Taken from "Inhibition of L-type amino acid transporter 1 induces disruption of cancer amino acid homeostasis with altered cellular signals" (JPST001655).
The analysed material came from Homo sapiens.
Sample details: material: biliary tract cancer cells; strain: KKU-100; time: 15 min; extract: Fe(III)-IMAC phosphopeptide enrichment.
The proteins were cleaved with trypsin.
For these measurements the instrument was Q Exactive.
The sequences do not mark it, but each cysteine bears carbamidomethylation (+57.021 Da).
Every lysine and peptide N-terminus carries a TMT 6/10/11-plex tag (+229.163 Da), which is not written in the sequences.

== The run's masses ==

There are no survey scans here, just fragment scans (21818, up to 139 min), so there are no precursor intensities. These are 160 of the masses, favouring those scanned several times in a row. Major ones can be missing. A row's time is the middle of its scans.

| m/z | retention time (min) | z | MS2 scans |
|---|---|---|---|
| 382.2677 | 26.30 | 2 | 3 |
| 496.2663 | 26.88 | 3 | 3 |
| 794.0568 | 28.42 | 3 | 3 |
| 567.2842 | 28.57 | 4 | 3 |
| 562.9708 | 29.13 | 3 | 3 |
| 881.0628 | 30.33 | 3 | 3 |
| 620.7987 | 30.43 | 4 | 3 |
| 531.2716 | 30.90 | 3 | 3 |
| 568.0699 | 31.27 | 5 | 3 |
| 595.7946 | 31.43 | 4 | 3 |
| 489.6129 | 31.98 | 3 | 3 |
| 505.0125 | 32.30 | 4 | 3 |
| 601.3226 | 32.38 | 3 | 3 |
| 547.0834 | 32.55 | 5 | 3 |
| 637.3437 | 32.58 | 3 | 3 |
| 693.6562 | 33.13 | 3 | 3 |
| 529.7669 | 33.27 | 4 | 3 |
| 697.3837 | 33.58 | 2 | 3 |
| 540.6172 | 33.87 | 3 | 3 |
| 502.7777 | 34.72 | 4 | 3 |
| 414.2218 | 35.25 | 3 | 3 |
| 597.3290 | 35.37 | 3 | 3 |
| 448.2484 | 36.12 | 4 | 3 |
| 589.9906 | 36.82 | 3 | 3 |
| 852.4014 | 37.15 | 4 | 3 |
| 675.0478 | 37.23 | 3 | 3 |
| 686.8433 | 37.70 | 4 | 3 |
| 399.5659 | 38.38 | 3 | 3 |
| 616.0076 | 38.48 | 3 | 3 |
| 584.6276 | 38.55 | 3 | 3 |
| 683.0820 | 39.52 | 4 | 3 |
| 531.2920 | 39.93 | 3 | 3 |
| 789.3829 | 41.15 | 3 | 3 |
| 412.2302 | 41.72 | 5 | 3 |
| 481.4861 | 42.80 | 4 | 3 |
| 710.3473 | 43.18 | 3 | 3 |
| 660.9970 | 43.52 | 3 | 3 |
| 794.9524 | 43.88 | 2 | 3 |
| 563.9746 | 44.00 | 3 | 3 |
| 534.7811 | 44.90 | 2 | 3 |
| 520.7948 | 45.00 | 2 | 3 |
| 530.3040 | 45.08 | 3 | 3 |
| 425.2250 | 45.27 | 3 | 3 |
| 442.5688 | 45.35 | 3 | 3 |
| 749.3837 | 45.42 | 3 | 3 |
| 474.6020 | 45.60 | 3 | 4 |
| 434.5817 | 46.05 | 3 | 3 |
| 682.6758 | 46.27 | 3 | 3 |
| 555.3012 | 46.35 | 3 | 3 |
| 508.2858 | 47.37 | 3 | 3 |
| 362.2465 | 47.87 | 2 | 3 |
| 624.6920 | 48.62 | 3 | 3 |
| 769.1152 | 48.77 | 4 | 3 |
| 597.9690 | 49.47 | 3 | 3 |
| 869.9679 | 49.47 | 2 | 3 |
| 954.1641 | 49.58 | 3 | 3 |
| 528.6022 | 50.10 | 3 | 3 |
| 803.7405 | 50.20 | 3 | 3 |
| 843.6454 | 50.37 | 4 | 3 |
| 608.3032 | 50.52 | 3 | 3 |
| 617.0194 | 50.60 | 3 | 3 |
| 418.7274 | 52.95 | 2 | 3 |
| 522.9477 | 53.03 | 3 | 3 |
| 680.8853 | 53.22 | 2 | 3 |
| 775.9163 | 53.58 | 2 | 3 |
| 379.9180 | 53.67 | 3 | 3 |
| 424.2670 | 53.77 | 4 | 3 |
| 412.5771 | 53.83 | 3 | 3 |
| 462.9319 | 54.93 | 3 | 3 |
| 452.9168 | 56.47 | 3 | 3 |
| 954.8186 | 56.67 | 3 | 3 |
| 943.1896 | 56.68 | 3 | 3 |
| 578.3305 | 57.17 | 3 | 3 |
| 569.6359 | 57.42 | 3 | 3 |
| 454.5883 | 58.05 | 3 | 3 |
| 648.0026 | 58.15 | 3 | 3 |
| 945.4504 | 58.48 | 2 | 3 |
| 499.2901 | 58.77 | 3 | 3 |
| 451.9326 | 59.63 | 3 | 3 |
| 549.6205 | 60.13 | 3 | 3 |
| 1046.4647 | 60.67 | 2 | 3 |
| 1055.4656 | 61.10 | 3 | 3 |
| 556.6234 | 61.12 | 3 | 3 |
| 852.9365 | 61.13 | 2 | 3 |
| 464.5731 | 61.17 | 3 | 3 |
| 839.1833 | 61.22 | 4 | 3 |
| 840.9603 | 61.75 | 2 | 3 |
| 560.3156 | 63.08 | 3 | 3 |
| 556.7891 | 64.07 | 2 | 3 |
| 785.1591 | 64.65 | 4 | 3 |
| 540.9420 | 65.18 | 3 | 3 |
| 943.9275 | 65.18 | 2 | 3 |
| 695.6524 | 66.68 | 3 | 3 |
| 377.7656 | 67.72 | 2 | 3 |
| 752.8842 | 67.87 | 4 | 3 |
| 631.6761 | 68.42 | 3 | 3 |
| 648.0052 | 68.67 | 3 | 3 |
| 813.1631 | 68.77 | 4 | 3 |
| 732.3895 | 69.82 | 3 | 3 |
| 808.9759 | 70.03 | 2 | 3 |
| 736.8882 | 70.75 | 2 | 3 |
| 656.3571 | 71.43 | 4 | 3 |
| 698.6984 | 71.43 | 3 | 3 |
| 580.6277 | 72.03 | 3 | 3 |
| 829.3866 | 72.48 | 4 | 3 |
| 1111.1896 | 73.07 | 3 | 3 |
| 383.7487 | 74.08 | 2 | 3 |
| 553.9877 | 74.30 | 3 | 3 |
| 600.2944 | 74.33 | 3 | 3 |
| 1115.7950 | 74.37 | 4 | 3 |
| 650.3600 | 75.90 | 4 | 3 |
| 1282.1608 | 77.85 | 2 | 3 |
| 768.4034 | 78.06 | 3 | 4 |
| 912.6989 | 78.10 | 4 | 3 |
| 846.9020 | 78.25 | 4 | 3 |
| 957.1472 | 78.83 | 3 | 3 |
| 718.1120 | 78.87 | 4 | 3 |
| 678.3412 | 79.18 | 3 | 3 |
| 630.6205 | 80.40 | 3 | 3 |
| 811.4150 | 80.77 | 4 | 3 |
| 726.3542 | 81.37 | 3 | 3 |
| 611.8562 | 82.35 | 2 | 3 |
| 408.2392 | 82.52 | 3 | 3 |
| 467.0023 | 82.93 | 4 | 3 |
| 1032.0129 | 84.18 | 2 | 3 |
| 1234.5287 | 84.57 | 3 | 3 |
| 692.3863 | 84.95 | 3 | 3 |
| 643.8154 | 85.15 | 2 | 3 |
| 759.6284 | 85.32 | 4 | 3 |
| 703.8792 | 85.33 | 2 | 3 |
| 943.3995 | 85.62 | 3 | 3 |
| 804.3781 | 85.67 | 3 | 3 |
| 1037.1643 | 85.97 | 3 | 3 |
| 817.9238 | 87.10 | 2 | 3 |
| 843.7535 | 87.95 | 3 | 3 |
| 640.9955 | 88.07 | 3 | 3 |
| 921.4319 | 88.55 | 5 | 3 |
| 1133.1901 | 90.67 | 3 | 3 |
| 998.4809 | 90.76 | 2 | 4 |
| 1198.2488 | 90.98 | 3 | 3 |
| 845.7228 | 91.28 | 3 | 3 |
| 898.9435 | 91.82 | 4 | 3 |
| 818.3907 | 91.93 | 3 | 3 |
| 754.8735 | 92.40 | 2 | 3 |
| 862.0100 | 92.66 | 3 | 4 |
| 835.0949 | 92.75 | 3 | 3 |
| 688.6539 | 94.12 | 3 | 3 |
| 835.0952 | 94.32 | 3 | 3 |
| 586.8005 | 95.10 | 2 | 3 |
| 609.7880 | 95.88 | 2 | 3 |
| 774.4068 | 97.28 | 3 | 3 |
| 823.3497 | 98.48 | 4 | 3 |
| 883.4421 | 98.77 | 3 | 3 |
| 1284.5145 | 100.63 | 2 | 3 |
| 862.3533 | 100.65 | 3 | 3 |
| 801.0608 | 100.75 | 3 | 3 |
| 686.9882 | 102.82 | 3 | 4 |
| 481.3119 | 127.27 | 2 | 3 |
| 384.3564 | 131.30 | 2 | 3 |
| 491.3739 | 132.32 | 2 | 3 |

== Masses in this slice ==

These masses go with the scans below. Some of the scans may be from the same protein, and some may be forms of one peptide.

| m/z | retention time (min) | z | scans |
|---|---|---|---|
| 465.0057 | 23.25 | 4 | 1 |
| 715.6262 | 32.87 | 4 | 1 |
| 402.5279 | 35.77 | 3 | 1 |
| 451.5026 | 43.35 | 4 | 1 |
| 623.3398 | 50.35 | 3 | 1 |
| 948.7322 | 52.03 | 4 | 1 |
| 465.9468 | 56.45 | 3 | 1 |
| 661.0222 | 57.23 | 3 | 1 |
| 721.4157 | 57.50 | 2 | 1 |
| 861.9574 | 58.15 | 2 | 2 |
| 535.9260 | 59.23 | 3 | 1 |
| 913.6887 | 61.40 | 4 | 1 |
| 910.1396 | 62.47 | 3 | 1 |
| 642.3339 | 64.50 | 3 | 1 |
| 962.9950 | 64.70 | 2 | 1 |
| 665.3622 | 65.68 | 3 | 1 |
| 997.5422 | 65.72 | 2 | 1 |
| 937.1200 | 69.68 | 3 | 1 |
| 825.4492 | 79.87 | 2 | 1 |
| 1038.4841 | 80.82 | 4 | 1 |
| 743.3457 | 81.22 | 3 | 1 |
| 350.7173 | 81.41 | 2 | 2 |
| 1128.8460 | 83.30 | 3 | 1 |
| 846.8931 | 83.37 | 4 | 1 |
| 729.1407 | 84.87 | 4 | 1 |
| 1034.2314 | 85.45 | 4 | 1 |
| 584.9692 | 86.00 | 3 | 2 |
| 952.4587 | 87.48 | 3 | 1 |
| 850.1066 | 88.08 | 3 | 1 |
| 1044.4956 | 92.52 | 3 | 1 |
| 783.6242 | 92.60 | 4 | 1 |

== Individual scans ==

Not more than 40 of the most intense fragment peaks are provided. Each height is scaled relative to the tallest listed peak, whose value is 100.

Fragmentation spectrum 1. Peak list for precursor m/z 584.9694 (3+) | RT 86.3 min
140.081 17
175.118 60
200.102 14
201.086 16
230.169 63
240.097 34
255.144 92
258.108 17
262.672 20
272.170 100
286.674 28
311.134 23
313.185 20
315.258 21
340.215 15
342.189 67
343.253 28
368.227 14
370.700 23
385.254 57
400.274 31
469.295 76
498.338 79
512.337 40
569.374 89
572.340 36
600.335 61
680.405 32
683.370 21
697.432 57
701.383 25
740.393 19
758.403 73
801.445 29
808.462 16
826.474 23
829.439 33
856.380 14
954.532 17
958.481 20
Ions assigned: 175.118 (y1 +R), 272.170 (y2 +P), 385.254 (y3 +L), 498.338 (y4 +L), 569.374 (y5 +A), 697.432 (y6 +Q), 826.474 (y7 +E), 954.532 (y9 +GA), 343.253 (b1 +I), 400.274 (b2 +G), 856.380 (b6), 255.144 (y2-NH3), 368.227 (y3-NH3), 680.405 (y6-NH3), 808.462 (y7-H2O), 469.295 (b3-H3PO4), 600.335 (b4-H3PO4), 701.383 (b5-H3PO4), 758.403 (b6-H3PO4), 829.439 (b7-H3PO4), 958.481 (b8-H3PO4), 315.258 (a1), 200.102 (internal QA), 201.086 (internal AE), 240.097 (internal EQ-H2O), 258.108 (internal EQ), 313.185 (internal QAL), 230.169 (whole tag)
Likeliest peptide: IGS[Phospho]MTGAEQALLPR
Estimated confidence: 0.98
Could also be: none

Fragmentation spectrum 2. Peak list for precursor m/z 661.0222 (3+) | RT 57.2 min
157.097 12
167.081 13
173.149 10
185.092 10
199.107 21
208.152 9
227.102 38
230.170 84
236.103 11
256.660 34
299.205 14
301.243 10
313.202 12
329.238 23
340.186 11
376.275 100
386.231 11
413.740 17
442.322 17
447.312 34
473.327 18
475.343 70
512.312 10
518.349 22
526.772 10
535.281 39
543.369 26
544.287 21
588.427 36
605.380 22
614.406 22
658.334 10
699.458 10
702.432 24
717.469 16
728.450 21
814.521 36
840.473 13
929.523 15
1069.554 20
Ions assigned: 376.275 (y1 +K), 475.343 (y2 +V), 588.427 (y3 +I), 717.469 (y4 +E), 814.521 (y5 +P), 699.458 (y4-H2O), 512.312 (b3-H3PO4), 256.660 (b3-H3PO4++), 313.202 (b4-H3PO4++), 413.740 (b6-H3PO4++), 1069.554 (b9-H3PO4), 535.281 (b9-H3PO4++), 199.107 (internal PE-CO), 227.102 (internal PE), 340.186 (internal PEI), 230.170 (whole tag)
Likeliest peptide: RGS[Phospho]LSNAGDPEIVK
Estimated confidence: 0.98
Could also be: none

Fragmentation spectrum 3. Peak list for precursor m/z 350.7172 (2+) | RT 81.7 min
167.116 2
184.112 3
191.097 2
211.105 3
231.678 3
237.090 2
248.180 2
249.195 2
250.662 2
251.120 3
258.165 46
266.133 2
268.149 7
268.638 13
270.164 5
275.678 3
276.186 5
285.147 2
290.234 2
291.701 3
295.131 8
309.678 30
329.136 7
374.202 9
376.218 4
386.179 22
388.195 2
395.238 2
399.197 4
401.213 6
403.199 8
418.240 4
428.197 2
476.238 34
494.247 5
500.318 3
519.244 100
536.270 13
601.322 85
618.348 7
Ions assigned: none made
Likeliest peptide: unidentified

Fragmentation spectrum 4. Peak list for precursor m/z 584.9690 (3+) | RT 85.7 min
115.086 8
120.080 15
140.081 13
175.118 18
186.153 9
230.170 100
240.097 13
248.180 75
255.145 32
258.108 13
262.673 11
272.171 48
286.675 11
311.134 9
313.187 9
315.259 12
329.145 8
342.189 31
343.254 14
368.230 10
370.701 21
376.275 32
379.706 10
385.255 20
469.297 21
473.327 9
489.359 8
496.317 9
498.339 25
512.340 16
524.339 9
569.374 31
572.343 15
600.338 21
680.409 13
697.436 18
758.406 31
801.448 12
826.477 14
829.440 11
Same precursor as scan 1. The peaks in common include scan 1's b1, y1, y2, y3, y4, y5, y6 and y7.
Ions assigned: 175.118 (y1 +R), 272.171 (y2 +P), 385.255 (y3 +L), 498.339 (y4 +L), 569.374 (y5 +A), 697.436 (y6 +Q), 826.477 (y7 +E), 343.254 (b1 +I), 255.145 (y2-NH3), 368.230 (y3-NH3), 680.409 (y6-NH3), 469.297 (b3-H3PO4), 600.338 (b4-H3PO4), 758.406 (b6-H3PO4), 829.440 (b7-H3PO4), 315.259 (a1), 240.097 (internal EQ-H2O), 258.108 (internal EQ), 311.134 (internal AEQ-H2O), 313.187 (internal QAL), 329.145 (internal AEQ), 230.170 (whole tag)
Likeliest peptide: IGS[Phospho]MTGAEQALLPR
Estimated confidence: 0.90
Could also be: IGSMT[Phospho]GAEQALLPR, probability 0.05
Localization is not certain.

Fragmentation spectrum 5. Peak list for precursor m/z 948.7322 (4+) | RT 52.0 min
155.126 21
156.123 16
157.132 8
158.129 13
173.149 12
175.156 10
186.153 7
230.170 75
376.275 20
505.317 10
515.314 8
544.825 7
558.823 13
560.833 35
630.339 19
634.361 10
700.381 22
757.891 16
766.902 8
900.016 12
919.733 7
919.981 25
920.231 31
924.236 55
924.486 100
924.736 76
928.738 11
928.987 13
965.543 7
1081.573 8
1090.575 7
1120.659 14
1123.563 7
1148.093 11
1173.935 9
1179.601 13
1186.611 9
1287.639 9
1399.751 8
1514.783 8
Ions assigned: none made
Likeliest peptide: no confident match

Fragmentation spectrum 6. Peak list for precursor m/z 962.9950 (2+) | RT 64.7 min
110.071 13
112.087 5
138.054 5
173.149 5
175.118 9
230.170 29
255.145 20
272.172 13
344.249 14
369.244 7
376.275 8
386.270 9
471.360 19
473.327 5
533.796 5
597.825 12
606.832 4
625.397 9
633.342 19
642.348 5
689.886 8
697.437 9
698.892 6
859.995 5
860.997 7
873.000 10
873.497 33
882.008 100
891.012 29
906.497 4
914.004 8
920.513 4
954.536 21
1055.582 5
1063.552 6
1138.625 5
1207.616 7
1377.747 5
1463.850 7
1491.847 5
Compared with scan 1, this peptide measures about 172.09 Da heavier. Shared peaks include scan 1's y1, y2, y6 and y9.
Ions assigned: 175.118 (y1 +R), 272.172 (y2 +P), 697.437 (y6), 954.536 (y9 +GAE), 1055.582 (y10 +T), 386.270 (b1 +R), 255.145 (y2-NH3), 1138.625 (y11-CH4SO), 625.397 (b4-H3PO4), 471.360 (a2), 914.004 (parent-H3PO4++), 112.087 (imm(R-NH3)), 230.170 (whole tag)
Likeliest peptide: RIGS[Phospho]M[Oxidation]TGAEQALLPR
Estimated confidence: 0.95
Could also be: none

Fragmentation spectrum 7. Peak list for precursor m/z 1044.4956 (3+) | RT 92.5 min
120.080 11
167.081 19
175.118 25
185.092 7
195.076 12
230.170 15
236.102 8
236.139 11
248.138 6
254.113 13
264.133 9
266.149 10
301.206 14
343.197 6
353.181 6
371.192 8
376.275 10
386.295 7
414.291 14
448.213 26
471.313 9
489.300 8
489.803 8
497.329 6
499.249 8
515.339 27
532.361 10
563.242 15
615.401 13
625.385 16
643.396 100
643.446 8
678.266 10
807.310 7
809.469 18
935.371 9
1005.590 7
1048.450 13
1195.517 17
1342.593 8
Ions assigned: 175.118 (y1 +R), 448.213 (y4 +SAD), 563.242 (y5 +D), 678.266 (y6 +D), 807.310 (y7 +E), 935.371 (y8 +Q), 1048.450 (y9 +L), 1195.517 (y10 +F), 1342.593 (y11 +F), 301.206 (b1 +A), 414.291 (b2 +L), 515.339 (b3 +T), 643.396 (b4 +Q), 497.329 (b3-H2O), 625.385 (b4-H2O), 809.469 (b6-H3PO4), 1005.590 (b8-H3PO4), 386.295 (a2), 615.401 (a4), 167.081 (internal PS-H2O), 185.092 (internal PS), 343.197 (internal LTQ), 353.181 (internal LQE-H2O), 371.192 (internal LQE), 499.249 (internal PSSVQ), 120.080 (imm(F)), 230.170 (whole tag)
Likeliest peptide: ALTQPS[Phospho]PVSTPSSVQFFLQEDDSADR
Estimated confidence: 0.90
Could also be: none

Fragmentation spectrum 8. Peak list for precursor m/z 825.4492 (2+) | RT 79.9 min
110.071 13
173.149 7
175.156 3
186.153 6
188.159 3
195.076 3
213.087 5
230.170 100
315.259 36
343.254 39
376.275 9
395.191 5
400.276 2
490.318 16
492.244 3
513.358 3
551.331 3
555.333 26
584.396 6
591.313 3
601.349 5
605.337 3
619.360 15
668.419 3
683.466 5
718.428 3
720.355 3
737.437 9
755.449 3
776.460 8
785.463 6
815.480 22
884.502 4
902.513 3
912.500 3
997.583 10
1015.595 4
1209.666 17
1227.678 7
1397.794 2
Ions assigned: 376.275 (y1 +K), 490.318 (y2 +N), 619.360 (y3 +E), 718.428 (y4 +V), 815.480 (y5 +P), 343.254 (b1 +L), 555.333 (b3 +PD), 668.419 (b4 +L), 601.349 (y3-H2O), 884.502 (y6-H3PO4), 997.583 (y7-H3PO4), 1209.666 (y9-H3PO4), 605.337 (y9-H3PO4++), 737.437 (b5-H3PO4), 315.259 (a1), 776.460 (parent-H3PO4++), 213.087 (internal PD), 230.170 (whole tag)
Likeliest peptide: LPDLS[Phospho]PVENK
Estimated confidence: 0.99
Could also be: none

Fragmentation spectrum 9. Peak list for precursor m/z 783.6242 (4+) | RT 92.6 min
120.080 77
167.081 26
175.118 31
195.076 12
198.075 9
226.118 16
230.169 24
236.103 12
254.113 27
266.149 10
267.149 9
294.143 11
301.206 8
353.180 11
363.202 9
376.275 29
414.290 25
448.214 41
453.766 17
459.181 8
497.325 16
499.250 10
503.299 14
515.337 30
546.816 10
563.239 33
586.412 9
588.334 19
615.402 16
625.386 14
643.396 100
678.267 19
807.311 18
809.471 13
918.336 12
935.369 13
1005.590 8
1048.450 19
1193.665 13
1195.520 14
The same neutral mass as scan 7, at another charge and at about the same time. Shared peaks include that scan's y1, y4, y5, y6, y7, y8, y9 and y10.
Ions assigned: 175.118 (y1 +R), 448.214 (y4 +SAD), 563.239 (y5 +D), 678.267 (y6 +D), 807.311 (y7 +E), 935.369 (y8 +Q), 1048.450 (y9 +L), 1195.520 (y10 +F), 301.206 (b1 +A), 414.290 (b2 +L), 515.337 (b3 +T), 643.396 (b4 +Q), 918.336 (y8-NH3), 459.181 (y8-H2O++), 497.325 (b3-H2O), 625.386 (b4-H2O), 809.471 (b6-H3PO4), 1005.590 (b8-H3PO4), 1193.665 (b10-H3PO4), 615.402 (a4), 226.118 (internal QP), 499.250 (internal PSSVQ), 120.080 (imm(F)), 230.169 (whole tag)
Likeliest peptide: ALTQPS[Phospho]PVSTPSSVQFFLQEDDSADR
Estimated confidence: 0.99
Could also be: none

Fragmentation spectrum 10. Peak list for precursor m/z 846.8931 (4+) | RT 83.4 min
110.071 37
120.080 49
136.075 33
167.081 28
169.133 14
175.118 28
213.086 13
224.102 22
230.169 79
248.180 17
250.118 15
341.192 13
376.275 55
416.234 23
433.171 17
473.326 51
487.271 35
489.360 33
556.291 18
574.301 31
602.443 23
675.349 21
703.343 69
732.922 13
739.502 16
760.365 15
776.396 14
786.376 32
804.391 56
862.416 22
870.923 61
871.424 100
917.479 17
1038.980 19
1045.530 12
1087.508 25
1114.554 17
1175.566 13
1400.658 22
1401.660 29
Ions assigned: 175.118 (y1 +R), 1400.658 (y11), 870.923 (y14++ +PSR), 416.234 (b2 +GE), 487.271 (b3 +A), 574.301 (b4 +S), 703.343 (b5 +E), 804.391 (b6 +T), 917.479 (b7 +L), 1045.530 (b8 +Q), 862.416 (y14-NH3++), 556.291 (b4-H2O), 786.376 (b6-H2O), 1114.554 (b9-H3PO4), 675.349 (a5), 776.396 (a6), 213.086 (internal DP), 341.192 (internal PSR), 433.171 (internal PGYD), 120.080 (imm(F)), 136.075 (imm(Y)), 230.169 (whole tag), 871.424 (y14++ 13C), 1401.660 (y11 13C)
Likeliest peptide: GEASETLQS[Phospho]PGYDPSRPESFFQQSFQR
Estimated confidence: 0.60
Could also be: GEASETLQSPGY[Phospho]DPSRPESFFQQSFQR, probability 0.25
Localization is not certain.

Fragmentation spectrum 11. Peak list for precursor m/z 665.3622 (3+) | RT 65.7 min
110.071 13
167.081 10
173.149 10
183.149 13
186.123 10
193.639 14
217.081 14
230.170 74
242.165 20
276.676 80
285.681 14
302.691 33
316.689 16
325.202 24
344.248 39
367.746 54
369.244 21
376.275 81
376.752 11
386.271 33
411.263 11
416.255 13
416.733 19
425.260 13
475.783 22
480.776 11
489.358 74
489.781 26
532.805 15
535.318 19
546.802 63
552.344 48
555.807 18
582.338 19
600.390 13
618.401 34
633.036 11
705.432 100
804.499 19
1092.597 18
Ions assigned: 376.275 (y1 +K), 489.358 (y2 +L), 618.401 (y3 +E), 705.432 (y4 +S), 804.499 (y5 +V), 386.271 (b1 +R), 193.639 (b1++), 242.165 (b2++ +P), 600.390 (y3-H2O), 552.344 (b3-H3PO4), 276.676 (b3-H3PO4++), 325.202 (b4-H3PO4++), 425.260 (b6-H3PO4++), 489.781 (b7-H3PO4++), 1092.597 (b8-H3PO4), 546.802 (b8-H3PO4++), 217.081 (internal SE), 230.170 (whole tag)
Likeliest peptide: RPS[Phospho]PLSENVSELK
Estimated confidence: 0.98
Could also be: none

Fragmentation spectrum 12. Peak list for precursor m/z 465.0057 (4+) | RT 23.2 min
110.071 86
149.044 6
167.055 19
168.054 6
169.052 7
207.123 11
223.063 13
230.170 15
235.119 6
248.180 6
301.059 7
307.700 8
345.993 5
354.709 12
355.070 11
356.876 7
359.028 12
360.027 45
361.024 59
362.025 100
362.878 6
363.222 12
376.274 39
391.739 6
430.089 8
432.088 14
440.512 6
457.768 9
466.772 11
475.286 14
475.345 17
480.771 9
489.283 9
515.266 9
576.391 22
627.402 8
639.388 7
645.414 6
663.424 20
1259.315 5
Ions assigned: 376.274 (y1 +K), 475.345 (y2 +V), 576.391 (y3 +T), 663.424 (y4 +S), 645.414 (y4-H2O), 391.739 (y5-H2O++), 639.388 (b3-NH3), 363.222 (b4-H3PO4++), 440.512 (parent-H3PO4++++), 110.071 (imm(H)), 230.170 (whole tag)
Likeliest peptide: RNRS[Phospho]PHHSTVK
Estimated confidence: 0.85
Could also be: RNRSPHHS[Phospho]TVK, probability 0.15
Localization is not certain.

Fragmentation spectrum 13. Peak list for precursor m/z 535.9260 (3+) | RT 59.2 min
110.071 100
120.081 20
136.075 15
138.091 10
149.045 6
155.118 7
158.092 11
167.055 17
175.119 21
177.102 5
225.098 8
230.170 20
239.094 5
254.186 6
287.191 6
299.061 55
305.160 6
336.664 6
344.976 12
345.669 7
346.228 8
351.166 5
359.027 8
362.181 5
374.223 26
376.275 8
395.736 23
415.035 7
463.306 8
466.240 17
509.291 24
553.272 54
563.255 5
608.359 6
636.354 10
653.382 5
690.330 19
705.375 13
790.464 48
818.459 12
Ions assigned: 175.119 (y1 +R), 466.240 (y4 +SGF), 553.272 (y5 +S), 690.330 (y6 +H), 345.669 (y6++), 287.191 (b1 +G), 374.223 (b2 +S), 636.354 (b4 +YV), 158.092 (y1-NH3), 305.160 (y2-NH3), 362.181 (y3-NH3), 336.664 (y6-H2O++), 705.375 (b5-H3PO4), 818.459 (b6-H3PO4), 346.228 (a2), 509.291 (a3), 608.359 (a4), 225.098 (internal HS), 110.071 (imm(H)), 120.081 (imm(F)), 136.075 (imm(Y)), 230.170 (whole tag)
Likeliest peptide: GSYVS[Phospho]IHSSGFR
Estimated confidence: 0.99
Could also be: none

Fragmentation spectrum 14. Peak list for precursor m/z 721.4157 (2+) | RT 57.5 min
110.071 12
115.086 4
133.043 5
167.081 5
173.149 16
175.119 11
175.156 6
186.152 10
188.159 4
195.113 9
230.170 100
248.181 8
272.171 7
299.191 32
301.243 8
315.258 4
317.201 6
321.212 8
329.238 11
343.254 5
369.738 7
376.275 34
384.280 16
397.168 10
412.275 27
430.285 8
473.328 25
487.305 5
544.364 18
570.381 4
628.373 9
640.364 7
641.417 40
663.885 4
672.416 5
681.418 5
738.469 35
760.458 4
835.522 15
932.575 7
Ions assigned: 376.275 (y1 +K), 544.364 (y3 +PA), 641.417 (y4 +P), 321.212 (y4++), 738.469 (y5 +P), 369.738 (y5++), 835.522 (y6 +P), 932.575 (y7 +P), 397.168 (b1 +S[Phospho]), 430.285 (y2-NH3), 412.275 (b2-H3PO4), 230.170 (whole tag)
Likeliest peptide: S[Phospho]LPPPPPAK
Estimated confidence: 0.99
Could also be: none

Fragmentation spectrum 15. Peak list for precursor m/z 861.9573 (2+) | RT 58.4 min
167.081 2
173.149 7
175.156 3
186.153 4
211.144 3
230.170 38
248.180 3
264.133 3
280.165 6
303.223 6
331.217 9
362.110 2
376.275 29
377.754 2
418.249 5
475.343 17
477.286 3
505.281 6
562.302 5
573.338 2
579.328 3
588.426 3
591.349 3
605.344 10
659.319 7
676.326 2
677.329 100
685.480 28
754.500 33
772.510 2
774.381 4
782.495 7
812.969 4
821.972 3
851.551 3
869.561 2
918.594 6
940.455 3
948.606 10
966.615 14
Ions assigned: 376.275 (y1 +K), 475.343 (y2 +V), 588.426 (y3 +L), 685.480 (y4 +P), 331.217 (b1 +T), 418.249 (b2 +S), 505.281 (b3 +S), 562.302 (b4 +G), 677.329 (b5 +D), 774.381 (b6 +P), 754.500 (y5-H3PO4), 851.551 (y6-H3PO4), 948.606 (y7-H3PO4), 659.319 (b5-H2O), 940.455 (b8-H3PO4), 303.223 (a1), 477.286 (a3), 812.969 (parent-H3PO4++), 211.144 (internal PL), 362.110 (internal PPS[Phospho]), 230.170 (whole tag)
Likeliest peptide: TSSGDPPS[Phospho]PLVK
Estimated confidence: 0.99
Could also be: none

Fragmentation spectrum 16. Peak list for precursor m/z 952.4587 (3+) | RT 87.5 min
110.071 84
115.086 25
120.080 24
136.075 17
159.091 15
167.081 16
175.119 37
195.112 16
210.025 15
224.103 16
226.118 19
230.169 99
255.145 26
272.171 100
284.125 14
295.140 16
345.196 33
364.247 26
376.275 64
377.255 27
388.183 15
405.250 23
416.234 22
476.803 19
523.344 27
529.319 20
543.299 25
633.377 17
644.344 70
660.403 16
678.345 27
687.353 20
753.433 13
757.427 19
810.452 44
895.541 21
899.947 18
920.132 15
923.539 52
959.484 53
Ions assigned: 175.119 (y1 +R), 272.171 (y2 +P), 345.196 (b1 +D), 416.234 (b2 +A), 529.319 (b3 +L), 644.344 (b4 +D), 757.427 (b5 +L), 959.484 (b7 +SD), 255.145 (y2-NH3), 678.345 (y12-H3PO4++), 899.947 (y16-H3PO4++), 120.080 (imm(F)), 230.169 (whole tag)
Likeliest peptide: DALDLSDINSEPPRGSFPS[Phospho]FEPR
Estimated confidence: 0.60
Could also be: DALDLSDINSEPPRGS[Phospho]FPSFEPR, probability 0.15; DALDLSDINS[Phospho]EPPRGSFPSFEPR, probability 0.15
Localization is not certain.

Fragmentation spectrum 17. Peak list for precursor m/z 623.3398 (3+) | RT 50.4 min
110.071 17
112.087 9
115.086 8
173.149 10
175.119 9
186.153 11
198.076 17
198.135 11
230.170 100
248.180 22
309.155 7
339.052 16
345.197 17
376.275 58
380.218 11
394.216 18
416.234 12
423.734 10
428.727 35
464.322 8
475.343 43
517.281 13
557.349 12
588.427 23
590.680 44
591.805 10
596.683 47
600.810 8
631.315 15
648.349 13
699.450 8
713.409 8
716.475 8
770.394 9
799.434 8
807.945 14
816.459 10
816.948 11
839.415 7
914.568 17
Ions assigned: 376.275 (y1 +K), 475.343 (y2 +V), 588.427 (y3 +I), 345.197 (b1 +D), 416.234 (b2 +A), 517.281 (b3 +T), 394.216 (b5++ +NR), 770.394 (b5-NH3), 428.727 (b6-H3PO4++), 591.805 (b9-H3PO4++), 648.349 (b10-H3PO4++), 590.680 (parent-H3PO4+++), 112.087 (imm(R-NH3)), 230.170 (whole tag)
Likeliest peptide: DATNRS[Phospho]PTQIVK
Estimated confidence: 0.98
Could also be: none

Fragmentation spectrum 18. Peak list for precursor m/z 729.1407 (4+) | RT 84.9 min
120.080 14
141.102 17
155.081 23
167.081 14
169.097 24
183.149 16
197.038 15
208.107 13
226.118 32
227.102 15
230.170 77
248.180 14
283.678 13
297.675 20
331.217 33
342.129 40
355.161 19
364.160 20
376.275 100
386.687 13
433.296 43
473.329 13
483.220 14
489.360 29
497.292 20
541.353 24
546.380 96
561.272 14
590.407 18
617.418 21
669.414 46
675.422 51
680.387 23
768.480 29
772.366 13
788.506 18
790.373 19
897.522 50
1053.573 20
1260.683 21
Ions assigned: 376.275 (y1 +K), 489.360 (y2 +L), 546.380 (y3 +G), 675.422 (y4 +E), 788.506 (y5 +L), 331.217 (b1 +T), 541.353 (b3 +PI), 669.414 (b4 +Q), 768.480 (b5 +V), 897.522 (b6 +E), 1053.573 (b8-H3PO4), 141.102 (internal PA-CO), 155.081 (internal PG), 169.097 (internal PA), 226.118 (internal PQ), 355.161 (internal PAGE), 483.220 (internal PAGEQ), 230.170 (whole tag)
Likeliest peptide: TPIQVESS[Phospho]PQPGLPAGEQLEGLK
Estimated confidence: 0.80
Could also be: TPIQVES[Phospho]SPQPGLPAGEQLEGLK, probability 0.15
Localization is not certain.

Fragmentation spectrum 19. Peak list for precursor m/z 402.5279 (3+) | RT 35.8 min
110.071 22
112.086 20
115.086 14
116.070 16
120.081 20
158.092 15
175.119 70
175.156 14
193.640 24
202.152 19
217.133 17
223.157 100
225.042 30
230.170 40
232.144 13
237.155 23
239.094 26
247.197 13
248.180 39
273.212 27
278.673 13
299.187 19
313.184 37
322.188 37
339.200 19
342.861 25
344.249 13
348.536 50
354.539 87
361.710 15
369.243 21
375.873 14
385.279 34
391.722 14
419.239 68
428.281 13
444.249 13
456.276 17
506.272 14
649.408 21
Ions assigned: 175.119 (y1 +R), 322.188 (y2 +F), 419.239 (y3 +P), 193.640 (b1++ +R), 237.155 (b2++ +S), 158.092 (y1-NH3), 456.276 (b2-NH3), 112.086 (imm(R-NH3)), 120.081 (imm(F)), 230.170 (whole tag)
Likeliest peptide: RSM[Oxidation]S[Phospho]PFR
Estimated confidence: 0.75
Could also be: RS[Phospho]M[Oxidation]SPFR, probability 0.20
Localization is not certain.

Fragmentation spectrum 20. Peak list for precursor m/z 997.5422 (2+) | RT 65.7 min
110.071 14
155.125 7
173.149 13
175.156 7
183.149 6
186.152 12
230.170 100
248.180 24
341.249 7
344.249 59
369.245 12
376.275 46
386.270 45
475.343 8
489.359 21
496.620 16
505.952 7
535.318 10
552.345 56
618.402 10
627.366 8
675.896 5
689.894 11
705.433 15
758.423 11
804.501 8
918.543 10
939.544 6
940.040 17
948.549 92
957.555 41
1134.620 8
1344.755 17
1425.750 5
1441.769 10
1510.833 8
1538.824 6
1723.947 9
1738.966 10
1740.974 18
The same neutral mass as scan 11, at another charge and at about the same time. The peaks in common include that scan's b1, y1, y2, y3, y4 and y5.
Ions assigned: 376.275 (y1 +K), 489.359 (y2 +L), 618.402 (y3 +E), 705.433 (y4 +S), 804.501 (y5 +V), 918.543 (y6 +N), 1134.620 (y8 +SE), 1344.755 (y10 +PL), 386.270 (b1 +R), 1510.833 (y12-H3PO4), 552.345 (b3-H3PO4), 948.549 (parent-H3PO4++), 230.170 (whole tag)
Likeliest peptide: RPS[Phospho]PLSENVSELK
Estimated confidence: 0.99
Could also be: none

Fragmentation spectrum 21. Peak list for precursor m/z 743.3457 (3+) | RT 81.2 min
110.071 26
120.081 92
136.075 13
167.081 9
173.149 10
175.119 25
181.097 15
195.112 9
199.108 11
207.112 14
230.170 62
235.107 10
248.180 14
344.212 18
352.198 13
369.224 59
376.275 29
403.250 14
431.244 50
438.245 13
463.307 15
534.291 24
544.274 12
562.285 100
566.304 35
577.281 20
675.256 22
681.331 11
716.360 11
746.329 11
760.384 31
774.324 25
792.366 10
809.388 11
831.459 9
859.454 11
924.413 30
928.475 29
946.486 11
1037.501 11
Ions assigned: 175.119 (y1 +R), 369.224 (y3 +PP), 344.212 (b1 +N), 431.244 (b2 +S), 562.285 (b3 +M), 760.384 (b5 +PT), 859.454 (b6 +V), 946.486 (b7 +S), 352.198 (y3-NH3), 438.245 (y4-H3PO4), 566.304 (y5-H3PO4), 681.331 (y6-H3PO4), 809.388 (y7-H3PO4), 924.413 (y8-H3PO4), 1037.501 (y9-H3PO4), 544.274 (b3-H2O), 928.475 (b7-H2O), 403.250 (a2), 534.291 (a3), 831.459 (a6), 181.097 (internal PT-H2O), 195.112 (internal PP), 199.108 (internal PT), 207.112 (internal SF-CO), 235.107 (internal SF), 120.081 (imm(F)), 230.170 (whole tag)
Likeliest peptide: NSMPTVSFLDQDQS[Phospho]PPR
Estimated confidence: 0.99
Could also be: none

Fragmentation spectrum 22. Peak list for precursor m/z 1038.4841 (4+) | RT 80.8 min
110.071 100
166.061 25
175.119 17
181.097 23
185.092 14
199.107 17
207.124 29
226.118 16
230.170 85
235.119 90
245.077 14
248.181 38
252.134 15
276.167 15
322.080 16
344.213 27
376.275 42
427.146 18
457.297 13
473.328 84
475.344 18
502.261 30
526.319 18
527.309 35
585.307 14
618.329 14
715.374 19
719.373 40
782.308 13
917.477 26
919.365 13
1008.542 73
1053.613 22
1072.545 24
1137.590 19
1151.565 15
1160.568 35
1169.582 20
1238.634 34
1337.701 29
Ions assigned: 175.119 (y1 +R), 276.167 (y2 +T), 502.261 (y4 +PE), 715.374 (y7 +GGV), 1072.545 (y10 +PLM[Oxidation]), 344.213 (b1 +N), 457.297 (b2 +I), 1008.542 (y10-CH4SO), 1137.590 (y11-CH4SO), 526.319 (b3-H3PO4), 110.071 (imm(H)), 230.170 (whole tag)
Likeliest peptide: NIS[Phospho]AGSLGSLLGHHHGQGAESDPHVT[Phospho]EPLM[Oxidation]GGVPETR with an M+1 precursor
Estimated confidence: 0.35
Could also be: NIS[Phospho]AGSLGSLLGHHHGQGAES[Phospho]DPHVTEPLM[Oxidation]GGVPETR with an M+1 precursor, probability 0.20; NIS[Phospho]AGS[Phospho]LGSLLGHHHGQGAESDPHVTEPLM[Oxidation]GGVPETR with an M+1 precursor, probability 0.15; NIS[Phospho]AGSLGS[Phospho]LLGHHHGQGAESDPHVTEPLM[Oxidation]GGVPETR with an M+1 precursor, probability 0.10; other, probability 0.20
Localization is not certain.

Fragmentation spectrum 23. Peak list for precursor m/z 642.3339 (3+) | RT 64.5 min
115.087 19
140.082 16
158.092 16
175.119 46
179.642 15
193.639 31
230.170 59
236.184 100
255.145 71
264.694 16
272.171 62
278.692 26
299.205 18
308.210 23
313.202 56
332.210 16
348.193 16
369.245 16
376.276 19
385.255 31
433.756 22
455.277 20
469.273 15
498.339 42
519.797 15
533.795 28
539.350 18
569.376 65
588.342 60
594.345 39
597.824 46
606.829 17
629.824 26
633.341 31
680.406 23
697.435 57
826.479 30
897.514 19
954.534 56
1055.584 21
The same neutral mass as scan 6, at another charge and at about the same time. Recurring here: scan 6's y1, y2, y6, y9 and y10.
Ions assigned: 175.119 (y1 +R), 272.171 (y2 +P), 385.255 (y3 +L), 498.339 (y4 +L), 569.376 (y5 +A), 697.435 (y6 +Q), 826.479 (y7 +E), 897.514 (y8 +A), 954.534 (y9 +G), 1055.584 (y10 +T), 193.639 (b1++ +R), 278.692 (b3++ +IG), 158.092 (y1-NH3), 255.145 (y2-NH3), 680.406 (y6-NH3), 539.350 (b3-NH3), 313.202 (b4-H3PO4++), 629.824 (b10-H3PO4++), 230.170 (whole tag)
Likeliest peptide: RIGS[Phospho]M[Oxidation]TGAEQALLPR
Estimated confidence: 0.99
Could also be: none

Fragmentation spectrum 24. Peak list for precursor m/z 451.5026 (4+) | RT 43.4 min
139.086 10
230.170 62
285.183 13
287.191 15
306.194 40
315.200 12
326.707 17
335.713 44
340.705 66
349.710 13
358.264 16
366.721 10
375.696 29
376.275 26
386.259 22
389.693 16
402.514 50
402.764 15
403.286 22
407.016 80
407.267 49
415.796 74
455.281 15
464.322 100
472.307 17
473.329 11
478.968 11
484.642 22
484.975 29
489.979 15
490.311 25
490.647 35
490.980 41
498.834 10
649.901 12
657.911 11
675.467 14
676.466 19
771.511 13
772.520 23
Ions assigned: 376.275 (y1 +K), 415.796 (y3++ +PK), 464.322 (y4++ +P), 287.191 (b1 +G), 386.259 (b2 +V), 498.834 (y5-H3PO4++), 455.281 (b3-H3PO4), 306.194 (b4-H3PO4++), 389.693 (b5-H3PO4++), 358.264 (a2), 230.170 (whole tag)
Likeliest peptide: GVS[Phospho]RS[Phospho]PPKK
Estimated confidence: 0.99
Could also be: none

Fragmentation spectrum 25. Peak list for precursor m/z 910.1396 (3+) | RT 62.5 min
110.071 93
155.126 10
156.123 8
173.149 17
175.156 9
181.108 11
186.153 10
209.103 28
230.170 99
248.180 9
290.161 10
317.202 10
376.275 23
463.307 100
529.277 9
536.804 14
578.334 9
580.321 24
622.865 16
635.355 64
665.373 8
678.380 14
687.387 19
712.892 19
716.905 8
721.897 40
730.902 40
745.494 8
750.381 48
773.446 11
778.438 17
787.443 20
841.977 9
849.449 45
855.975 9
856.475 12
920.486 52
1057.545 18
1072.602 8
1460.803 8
Ions assigned: 376.275 (y1 +K), 463.307 (y2 +S), 578.334 (y3 +D), 635.355 (y4 +G), 750.381 (y5 +D), 849.449 (y6 +V), 920.486 (y7 +A), 1057.545 (y8 +H), 529.277 (y8++), 317.202 (b1 +S), 745.494 (b3 +AK), 1072.602 (b6-H3PO4), 536.804 (b6-H3PO4++), 580.321 (b7-H3PO4++), 687.387 (b9-H3PO4++), 1460.803 (b10-H3PO4), 730.902 (b10-H3PO4++), 787.443 (b11-H3PO4++), 855.975 (b12-H3PO4++), 181.108 (internal HA-CO), 209.103 (internal HA), 110.071 (imm(H)), 230.170 (whole tag), 856.475 (b12-H3PO4++ 13C)
Likeliest peptide: SAKS[Phospho]EESLTSLHAVDGDSK
Estimated confidence: 0.90
Could also be: none

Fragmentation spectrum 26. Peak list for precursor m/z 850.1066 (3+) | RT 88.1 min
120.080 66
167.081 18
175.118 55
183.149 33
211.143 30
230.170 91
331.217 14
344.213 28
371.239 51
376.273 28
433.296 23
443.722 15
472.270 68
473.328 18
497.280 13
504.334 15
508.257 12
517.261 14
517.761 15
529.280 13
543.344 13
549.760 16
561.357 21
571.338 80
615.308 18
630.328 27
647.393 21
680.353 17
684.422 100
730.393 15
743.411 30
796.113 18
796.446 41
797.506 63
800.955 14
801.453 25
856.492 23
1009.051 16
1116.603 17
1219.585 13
Ions assigned: 175.118 (y1 +R), 344.213 (b1 +N), 472.270 (b2 +Q), 571.338 (b3 +V), 684.422 (b4 +I), 797.506 (b5 +I), 371.239 (y3-CH4SO), 615.308 (y5-CH4SO), 543.344 (a3), 230.170 (whole tag)
Likeliest peptide: NQVIIPLVLS[Phospho]PDRDEDLM[Oxidation]R
Estimated confidence: 0.90
Could also be: none

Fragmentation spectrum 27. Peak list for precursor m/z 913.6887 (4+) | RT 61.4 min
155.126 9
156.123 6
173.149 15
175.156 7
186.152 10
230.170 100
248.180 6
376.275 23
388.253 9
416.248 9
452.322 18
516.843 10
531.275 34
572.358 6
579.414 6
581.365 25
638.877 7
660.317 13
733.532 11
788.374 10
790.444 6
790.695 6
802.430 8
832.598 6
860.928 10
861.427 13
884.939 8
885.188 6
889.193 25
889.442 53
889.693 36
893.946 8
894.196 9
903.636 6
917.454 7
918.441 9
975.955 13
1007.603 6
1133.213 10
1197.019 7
Ions assigned: 376.275 (y1 +K), 733.532 (y2 +K), 832.598 (y3 +V), 903.636 (y4 +A), 452.322 (y4++), 516.843 (y5++ +E), 581.365 (y6++ +E), 638.877 (y7++ +D), 416.248 (b1 +W), 531.275 (b2 +D), 660.317 (b3 +E), 788.374 (b4 +Q), 860.928 (b11++), 918.441 (b12++ +D), 975.955 (b13++ +D), 572.358 (y6-H2O++), 802.430 (y10-H3PO4++), 917.454 (y12-H3PO4++), 1197.019 (b17-H3PO4++), 388.253 (a1), 889.193 (parent-H3PO4++++), 230.170 (whole tag), 861.427 (b11++ 13C), 889.442 (parent-H3PO4++++ 13C), 889.693 (parent-H3PO4++++ 13C2)
Likeliest peptide: WDEQTSNTKGDDDEES[Phospho]DEEAVKK
Estimated confidence: 0.99
Could also be: none

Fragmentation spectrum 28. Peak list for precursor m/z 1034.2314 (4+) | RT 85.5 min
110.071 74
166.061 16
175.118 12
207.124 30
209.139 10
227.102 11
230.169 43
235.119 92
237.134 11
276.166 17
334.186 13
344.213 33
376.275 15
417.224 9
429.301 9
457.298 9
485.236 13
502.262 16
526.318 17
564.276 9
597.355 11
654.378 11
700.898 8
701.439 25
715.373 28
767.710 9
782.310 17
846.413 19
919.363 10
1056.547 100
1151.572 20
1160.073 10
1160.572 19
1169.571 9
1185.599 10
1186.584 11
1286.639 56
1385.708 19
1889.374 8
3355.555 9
Ions assigned: 175.118 (y1 +R), 276.166 (y2 +T), 502.262 (y4 +PE), 715.373 (y7 +GGV), 846.413 (y8 +M), 1056.547 (y10 +PL), 1185.599 (y11 +E), 1286.639 (y12 +T), 1385.708 (y13 +V), 344.213 (b1 +N), 457.298 (b2 +I), 485.236 (y4-NH3), 526.318 (b3-H3PO4), 597.355 (b4-H3PO4), 654.378 (b5-H3PO4), 429.301 (a2), 207.124 (internal PH-CO), 209.139 (internal HV-CO), 227.102 (internal EP), 235.119 (internal PH), 237.134 (internal HV), 334.186 (internal PHV), 564.276 (internal PHVTE), 110.071 (imm(H)), 230.169 (whole tag)
Likeliest peptide: NIS[Phospho]AGS[Phospho]LGSLLGHHHGQGAESDPHVTEPLMGGVPETR
Estimated confidence: 0.50
Could also be: NIS[Phospho]AGSLGSLLGHHHGQGAES[Phospho]DPHVTEPLMGGVPETR, probability 0.25; NIS[Phospho]AGSLGS[Phospho]LLGHHHGQGAESDPHVTEPLMGGVPETR, probability 0.15
Localization is not certain.

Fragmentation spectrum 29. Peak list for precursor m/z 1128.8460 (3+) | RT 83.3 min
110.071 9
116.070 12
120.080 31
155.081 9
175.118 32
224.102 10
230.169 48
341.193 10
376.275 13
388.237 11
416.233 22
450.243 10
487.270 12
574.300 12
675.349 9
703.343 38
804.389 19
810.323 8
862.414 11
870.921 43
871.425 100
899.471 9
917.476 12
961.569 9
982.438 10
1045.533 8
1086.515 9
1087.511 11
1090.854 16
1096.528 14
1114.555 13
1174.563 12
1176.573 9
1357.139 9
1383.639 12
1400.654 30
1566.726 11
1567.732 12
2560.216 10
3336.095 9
Ions assigned: 175.118 (y1 +R), 450.243 (y3 +FQ), 1174.563 (y9), 1400.654 (y11 +PE), 870.921 (y14++ +PSR), 416.233 (b2 +GE), 487.270 (b3 +A), 574.300 (b4 +S), 703.343 (b5 +E), 804.389 (b6 +T), 917.476 (b7 +L), 1045.533 (b8 +Q), 1383.639 (y11-NH3), 862.414 (y14-NH3++), 1357.139 (y23-H3PO4++), 899.471 (b7-H2O), 1114.555 (b9-H3PO4), 388.237 (a2), 675.349 (a5), 155.081 (internal PG), 341.193 (internal PSR), 120.080 (imm(F)), 230.169 (whole tag)
Likeliest peptide: GEASETLQS[Phospho]PGYDPSRPESFFQQSFQR
Estimated confidence: 0.95
Could also be: none

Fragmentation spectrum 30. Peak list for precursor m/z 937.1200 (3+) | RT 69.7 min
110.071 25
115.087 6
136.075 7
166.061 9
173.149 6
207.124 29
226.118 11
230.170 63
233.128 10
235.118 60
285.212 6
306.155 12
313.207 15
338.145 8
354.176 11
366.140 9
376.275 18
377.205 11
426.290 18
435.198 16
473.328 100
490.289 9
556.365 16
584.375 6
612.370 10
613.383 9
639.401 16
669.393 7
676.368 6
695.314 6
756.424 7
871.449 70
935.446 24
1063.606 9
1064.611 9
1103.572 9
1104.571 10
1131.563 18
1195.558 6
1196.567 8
Ions assigned: 376.275 (y1 +K), 473.328 (y2 +P), 377.205 (b1 +M[Oxidation]), 490.289 (b2 +L), 676.368 (b3 +W), 935.446 (b6 +GSD), 1195.558 (b8 +PY), 556.365 (y3-H3PO4), 426.290 (b2-CH4SO), 612.370 (b3-CH4SO), 669.393 (b4-CH4SO), 756.424 (b5-CH4SO), 871.449 (b6-CH4SO), 1131.563 (b8-CH4SO), 306.155 (internal PHA), 338.145 (internal HAE), 354.176 (internal PQQ), 435.198 (internal PHAE), 695.314 (internal PYPHAE), 110.071 (imm(H)), 136.075 (imm(Y)), 230.170 (whole tag), 1196.567 (b8 13C)
Likeliest peptide: M[Oxidation]LWGSDPYPHAEPQQATT[Phospho]PK with an M+1 precursor
Estimated confidence: 0.85
Could also be: other, probability 0.15

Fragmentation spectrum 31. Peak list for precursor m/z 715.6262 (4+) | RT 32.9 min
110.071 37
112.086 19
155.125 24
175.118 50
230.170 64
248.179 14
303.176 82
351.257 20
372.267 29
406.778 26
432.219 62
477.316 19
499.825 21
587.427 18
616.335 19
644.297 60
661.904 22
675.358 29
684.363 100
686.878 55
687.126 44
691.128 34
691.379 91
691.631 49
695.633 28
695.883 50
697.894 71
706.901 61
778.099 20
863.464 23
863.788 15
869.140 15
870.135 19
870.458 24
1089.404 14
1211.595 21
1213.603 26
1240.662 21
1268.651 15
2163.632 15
Ions assigned: 175.118 (y1 +R), 303.176 (y2 +Q), 432.219 (y3 +E), 644.297 (y5 +PD), 684.363 (y9++), 587.427 (b1 +K), 372.267 (b2++ +R), 675.358 (y9-H2O++), 406.778 (b3-H3PO4++), 499.825 (b5-H3PO4++), 697.894 (b9-H3PO4++), 691.128 (parent-H3PO4++++), 110.071 (imm(H)), 112.086 (imm(R-NH3)), 230.170 (whole tag), 691.379 (parent-H3PO4++++ 13C), 691.631 (parent-H3PO4++++ 13C2)
Likeliest peptide: KRS[Phospho]VSHGSN[Deamidated]HTQKPDEQR
Estimated confidence: 0.85
Could also be: other, probability 0.15

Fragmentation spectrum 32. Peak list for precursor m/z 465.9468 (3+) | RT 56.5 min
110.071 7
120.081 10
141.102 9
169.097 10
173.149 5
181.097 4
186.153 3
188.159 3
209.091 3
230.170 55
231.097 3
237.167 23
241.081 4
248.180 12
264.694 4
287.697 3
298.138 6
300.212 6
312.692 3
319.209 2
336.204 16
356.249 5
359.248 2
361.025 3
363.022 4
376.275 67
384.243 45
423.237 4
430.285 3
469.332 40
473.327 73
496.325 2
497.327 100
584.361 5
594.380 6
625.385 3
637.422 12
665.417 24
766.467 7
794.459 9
Ions assigned: 376.275 (y1 +K), 473.327 (y2 +P), 237.167 (y2++), 384.243 (b2 +PG), 497.327 (b3 +L), 594.380 (b4 +P), 665.417 (b5 +A), 794.459 (b6 +E), 359.248 (y1-NH3), 584.361 (y3-H2O), 356.249 (a2), 469.332 (a3), 637.422 (a5), 766.467 (a6), 141.102 (internal PA-CO), 169.097 (internal PA), 298.138 (internal PAE), 230.170 (whole tag)
Likeliest peptide: PGLPAEEPK
Estimated confidence: 0.99
Could also be: none

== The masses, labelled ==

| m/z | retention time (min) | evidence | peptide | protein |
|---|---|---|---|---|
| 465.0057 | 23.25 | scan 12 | RNRS[Phospho]PHHSTVK (site uncertain) | SNIP1 |
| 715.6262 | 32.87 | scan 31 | KRS[Phospho]VSHGSN[Deamidated]HTQKPDEQR | PRRC2C |
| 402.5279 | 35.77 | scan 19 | RSM[Oxidation]S[Phospho]PFR (site uncertain) | PKMYT1 |
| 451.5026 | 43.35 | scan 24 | GVS[Phospho]RS[Phospho]PPKK | SNIP1 |
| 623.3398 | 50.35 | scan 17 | DATNRS[Phospho]PTQIVK | ARHGAP32 |
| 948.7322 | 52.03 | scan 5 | unknown | - |
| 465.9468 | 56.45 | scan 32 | PGLPAEEPK | CAD |
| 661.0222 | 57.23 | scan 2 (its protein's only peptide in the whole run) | RGS[Phospho]LSNAGDPEIVK | NRDC (rests on one peptide) |
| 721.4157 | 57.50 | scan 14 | S[Phospho]LPPPPPAK | PKMYT1 |
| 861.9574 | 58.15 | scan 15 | TSSGDPPS[Phospho]PLVK | CDCA3 |
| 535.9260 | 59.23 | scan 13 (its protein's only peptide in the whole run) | GSYVS[Phospho]IHSSGFR | DDX39A (or a close relative) (rests on one peptide) |
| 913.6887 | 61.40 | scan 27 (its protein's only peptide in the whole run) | WDEQTSNTKGDDDEES[Phospho]DEEAVKK | PRPF3 (rests on one peptide) |
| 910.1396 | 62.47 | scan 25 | SAKS[Phospho]EESLTSLHAVDGDSK | ARHGAP32 |
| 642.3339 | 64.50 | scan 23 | RIGS[Phospho]M[Oxidation]TGAEQALLPR | SLC4A2 |
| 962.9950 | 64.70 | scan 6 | RIGS[Phospho]M[Oxidation]TGAEQALLPR | SLC4A2 |
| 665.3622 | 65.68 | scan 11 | RPS[Phospho]PLSENVSELK | CDCA3 |
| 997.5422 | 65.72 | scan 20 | RPS[Phospho]PLSENVSELK | CDCA3 |
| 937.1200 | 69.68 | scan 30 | M[Oxidation]LWGSDPYPHAEPQQATT[Phospho]PK with an M+1 precursor | PRRC2C |
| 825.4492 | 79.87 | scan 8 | LPDLS[Phospho]PVENK | PRRC2C |
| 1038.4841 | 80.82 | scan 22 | NIS[Phospho]AGSLGSLLGHHHGQGAESDPHVT[Phospho]EPLM[Oxidation]GGVPETR with an M+1 precursor (site uncertain) | SLC4A2 |
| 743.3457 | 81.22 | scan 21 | NSMPTVSFLDQDQS[Phospho]PPR | ARHGAP32 |
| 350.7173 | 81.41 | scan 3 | unknown | - |
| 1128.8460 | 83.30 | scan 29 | GEASETLQS[Phospho]PGYDPSRPESFFQQSFQR | PKMYT1 |
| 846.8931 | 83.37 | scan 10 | GEASETLQS[Phospho]PGYDPSRPESFFQQSFQR (site uncertain) | PKMYT1 |
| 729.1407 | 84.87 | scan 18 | TPIQVESS[Phospho]PQPGLPAGEQLEGLK (site uncertain) | CDCA3 |
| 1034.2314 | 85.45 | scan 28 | NIS[Phospho]AGS[Phospho]LGSLLGHHHGQGAESDPHVTEPLMGGVPETR (site uncertain) | SLC4A2 |
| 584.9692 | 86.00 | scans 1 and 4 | IGS[Phospho]MTGAEQALLPR | SLC4A2 |
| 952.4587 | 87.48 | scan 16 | DALDLSDINSEPPRGSFPS[Phospho]FEPR (site uncertain) | PKMYT1 |
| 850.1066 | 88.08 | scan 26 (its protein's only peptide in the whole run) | NQVIIPLVLS[Phospho]PDRDEDLM[Oxidation]R | MED8 (rests on one peptide) |
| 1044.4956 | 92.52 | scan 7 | ALTQPS[Phospho]PVSTPSSVQFFLQEDDSADR | SLC4A2 |
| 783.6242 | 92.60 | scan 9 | ALTQPS[Phospho]PVSTPSSVQFFLQEDDSADR | SLC4A2 |

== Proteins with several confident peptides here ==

- Scans 1, 4, 6, 7, 9, 22, 23 and 28: 4 peptides of Anion exchange protein 2 (SLC4A2, P04920). These scans cover residues 139-164, 240-254 and 441-477 of its 1241 residues.
- Scans 8, 30 and 31: 3 peptides of Protein PRRC2C (PRRC2C, Q9Y520). These scans cover residues 805-824, 922-939 and 2101-2110 of its 2896 residues.
- Scans 10, 14, 16, 19 and 29: 4 peptides of Membrane-associated tyrosine- and threonine-specific cdc2-inhibitory kinase (PKMYT1, Q99640). These scans cover residues 50-58, 86-112, 140-146 and 464-486 of its 499 residues.
- Scans 11, 15, 18 and 20: 3 peptides of Cell division cycle-associated protein 3 (CDCA3, Q99618). These scans cover residues 37-59, 80-91 and 220-232 of its 268 residues.
- Scans 12 and 24: 2 peptides of Smad nuclear-interacting protein 1 (SNIP1, Q8TAD8). These scans cover residues 72-80 and 96-106 of its 396 residues.
- Scans 17, 21 and 25: 3 peptides of Rho GTPase-activating protein 32 (ARHGAP32, A7KAX9). These scans cover residues 703-721, 947-958 and 1190-1206 of its 2087 residues.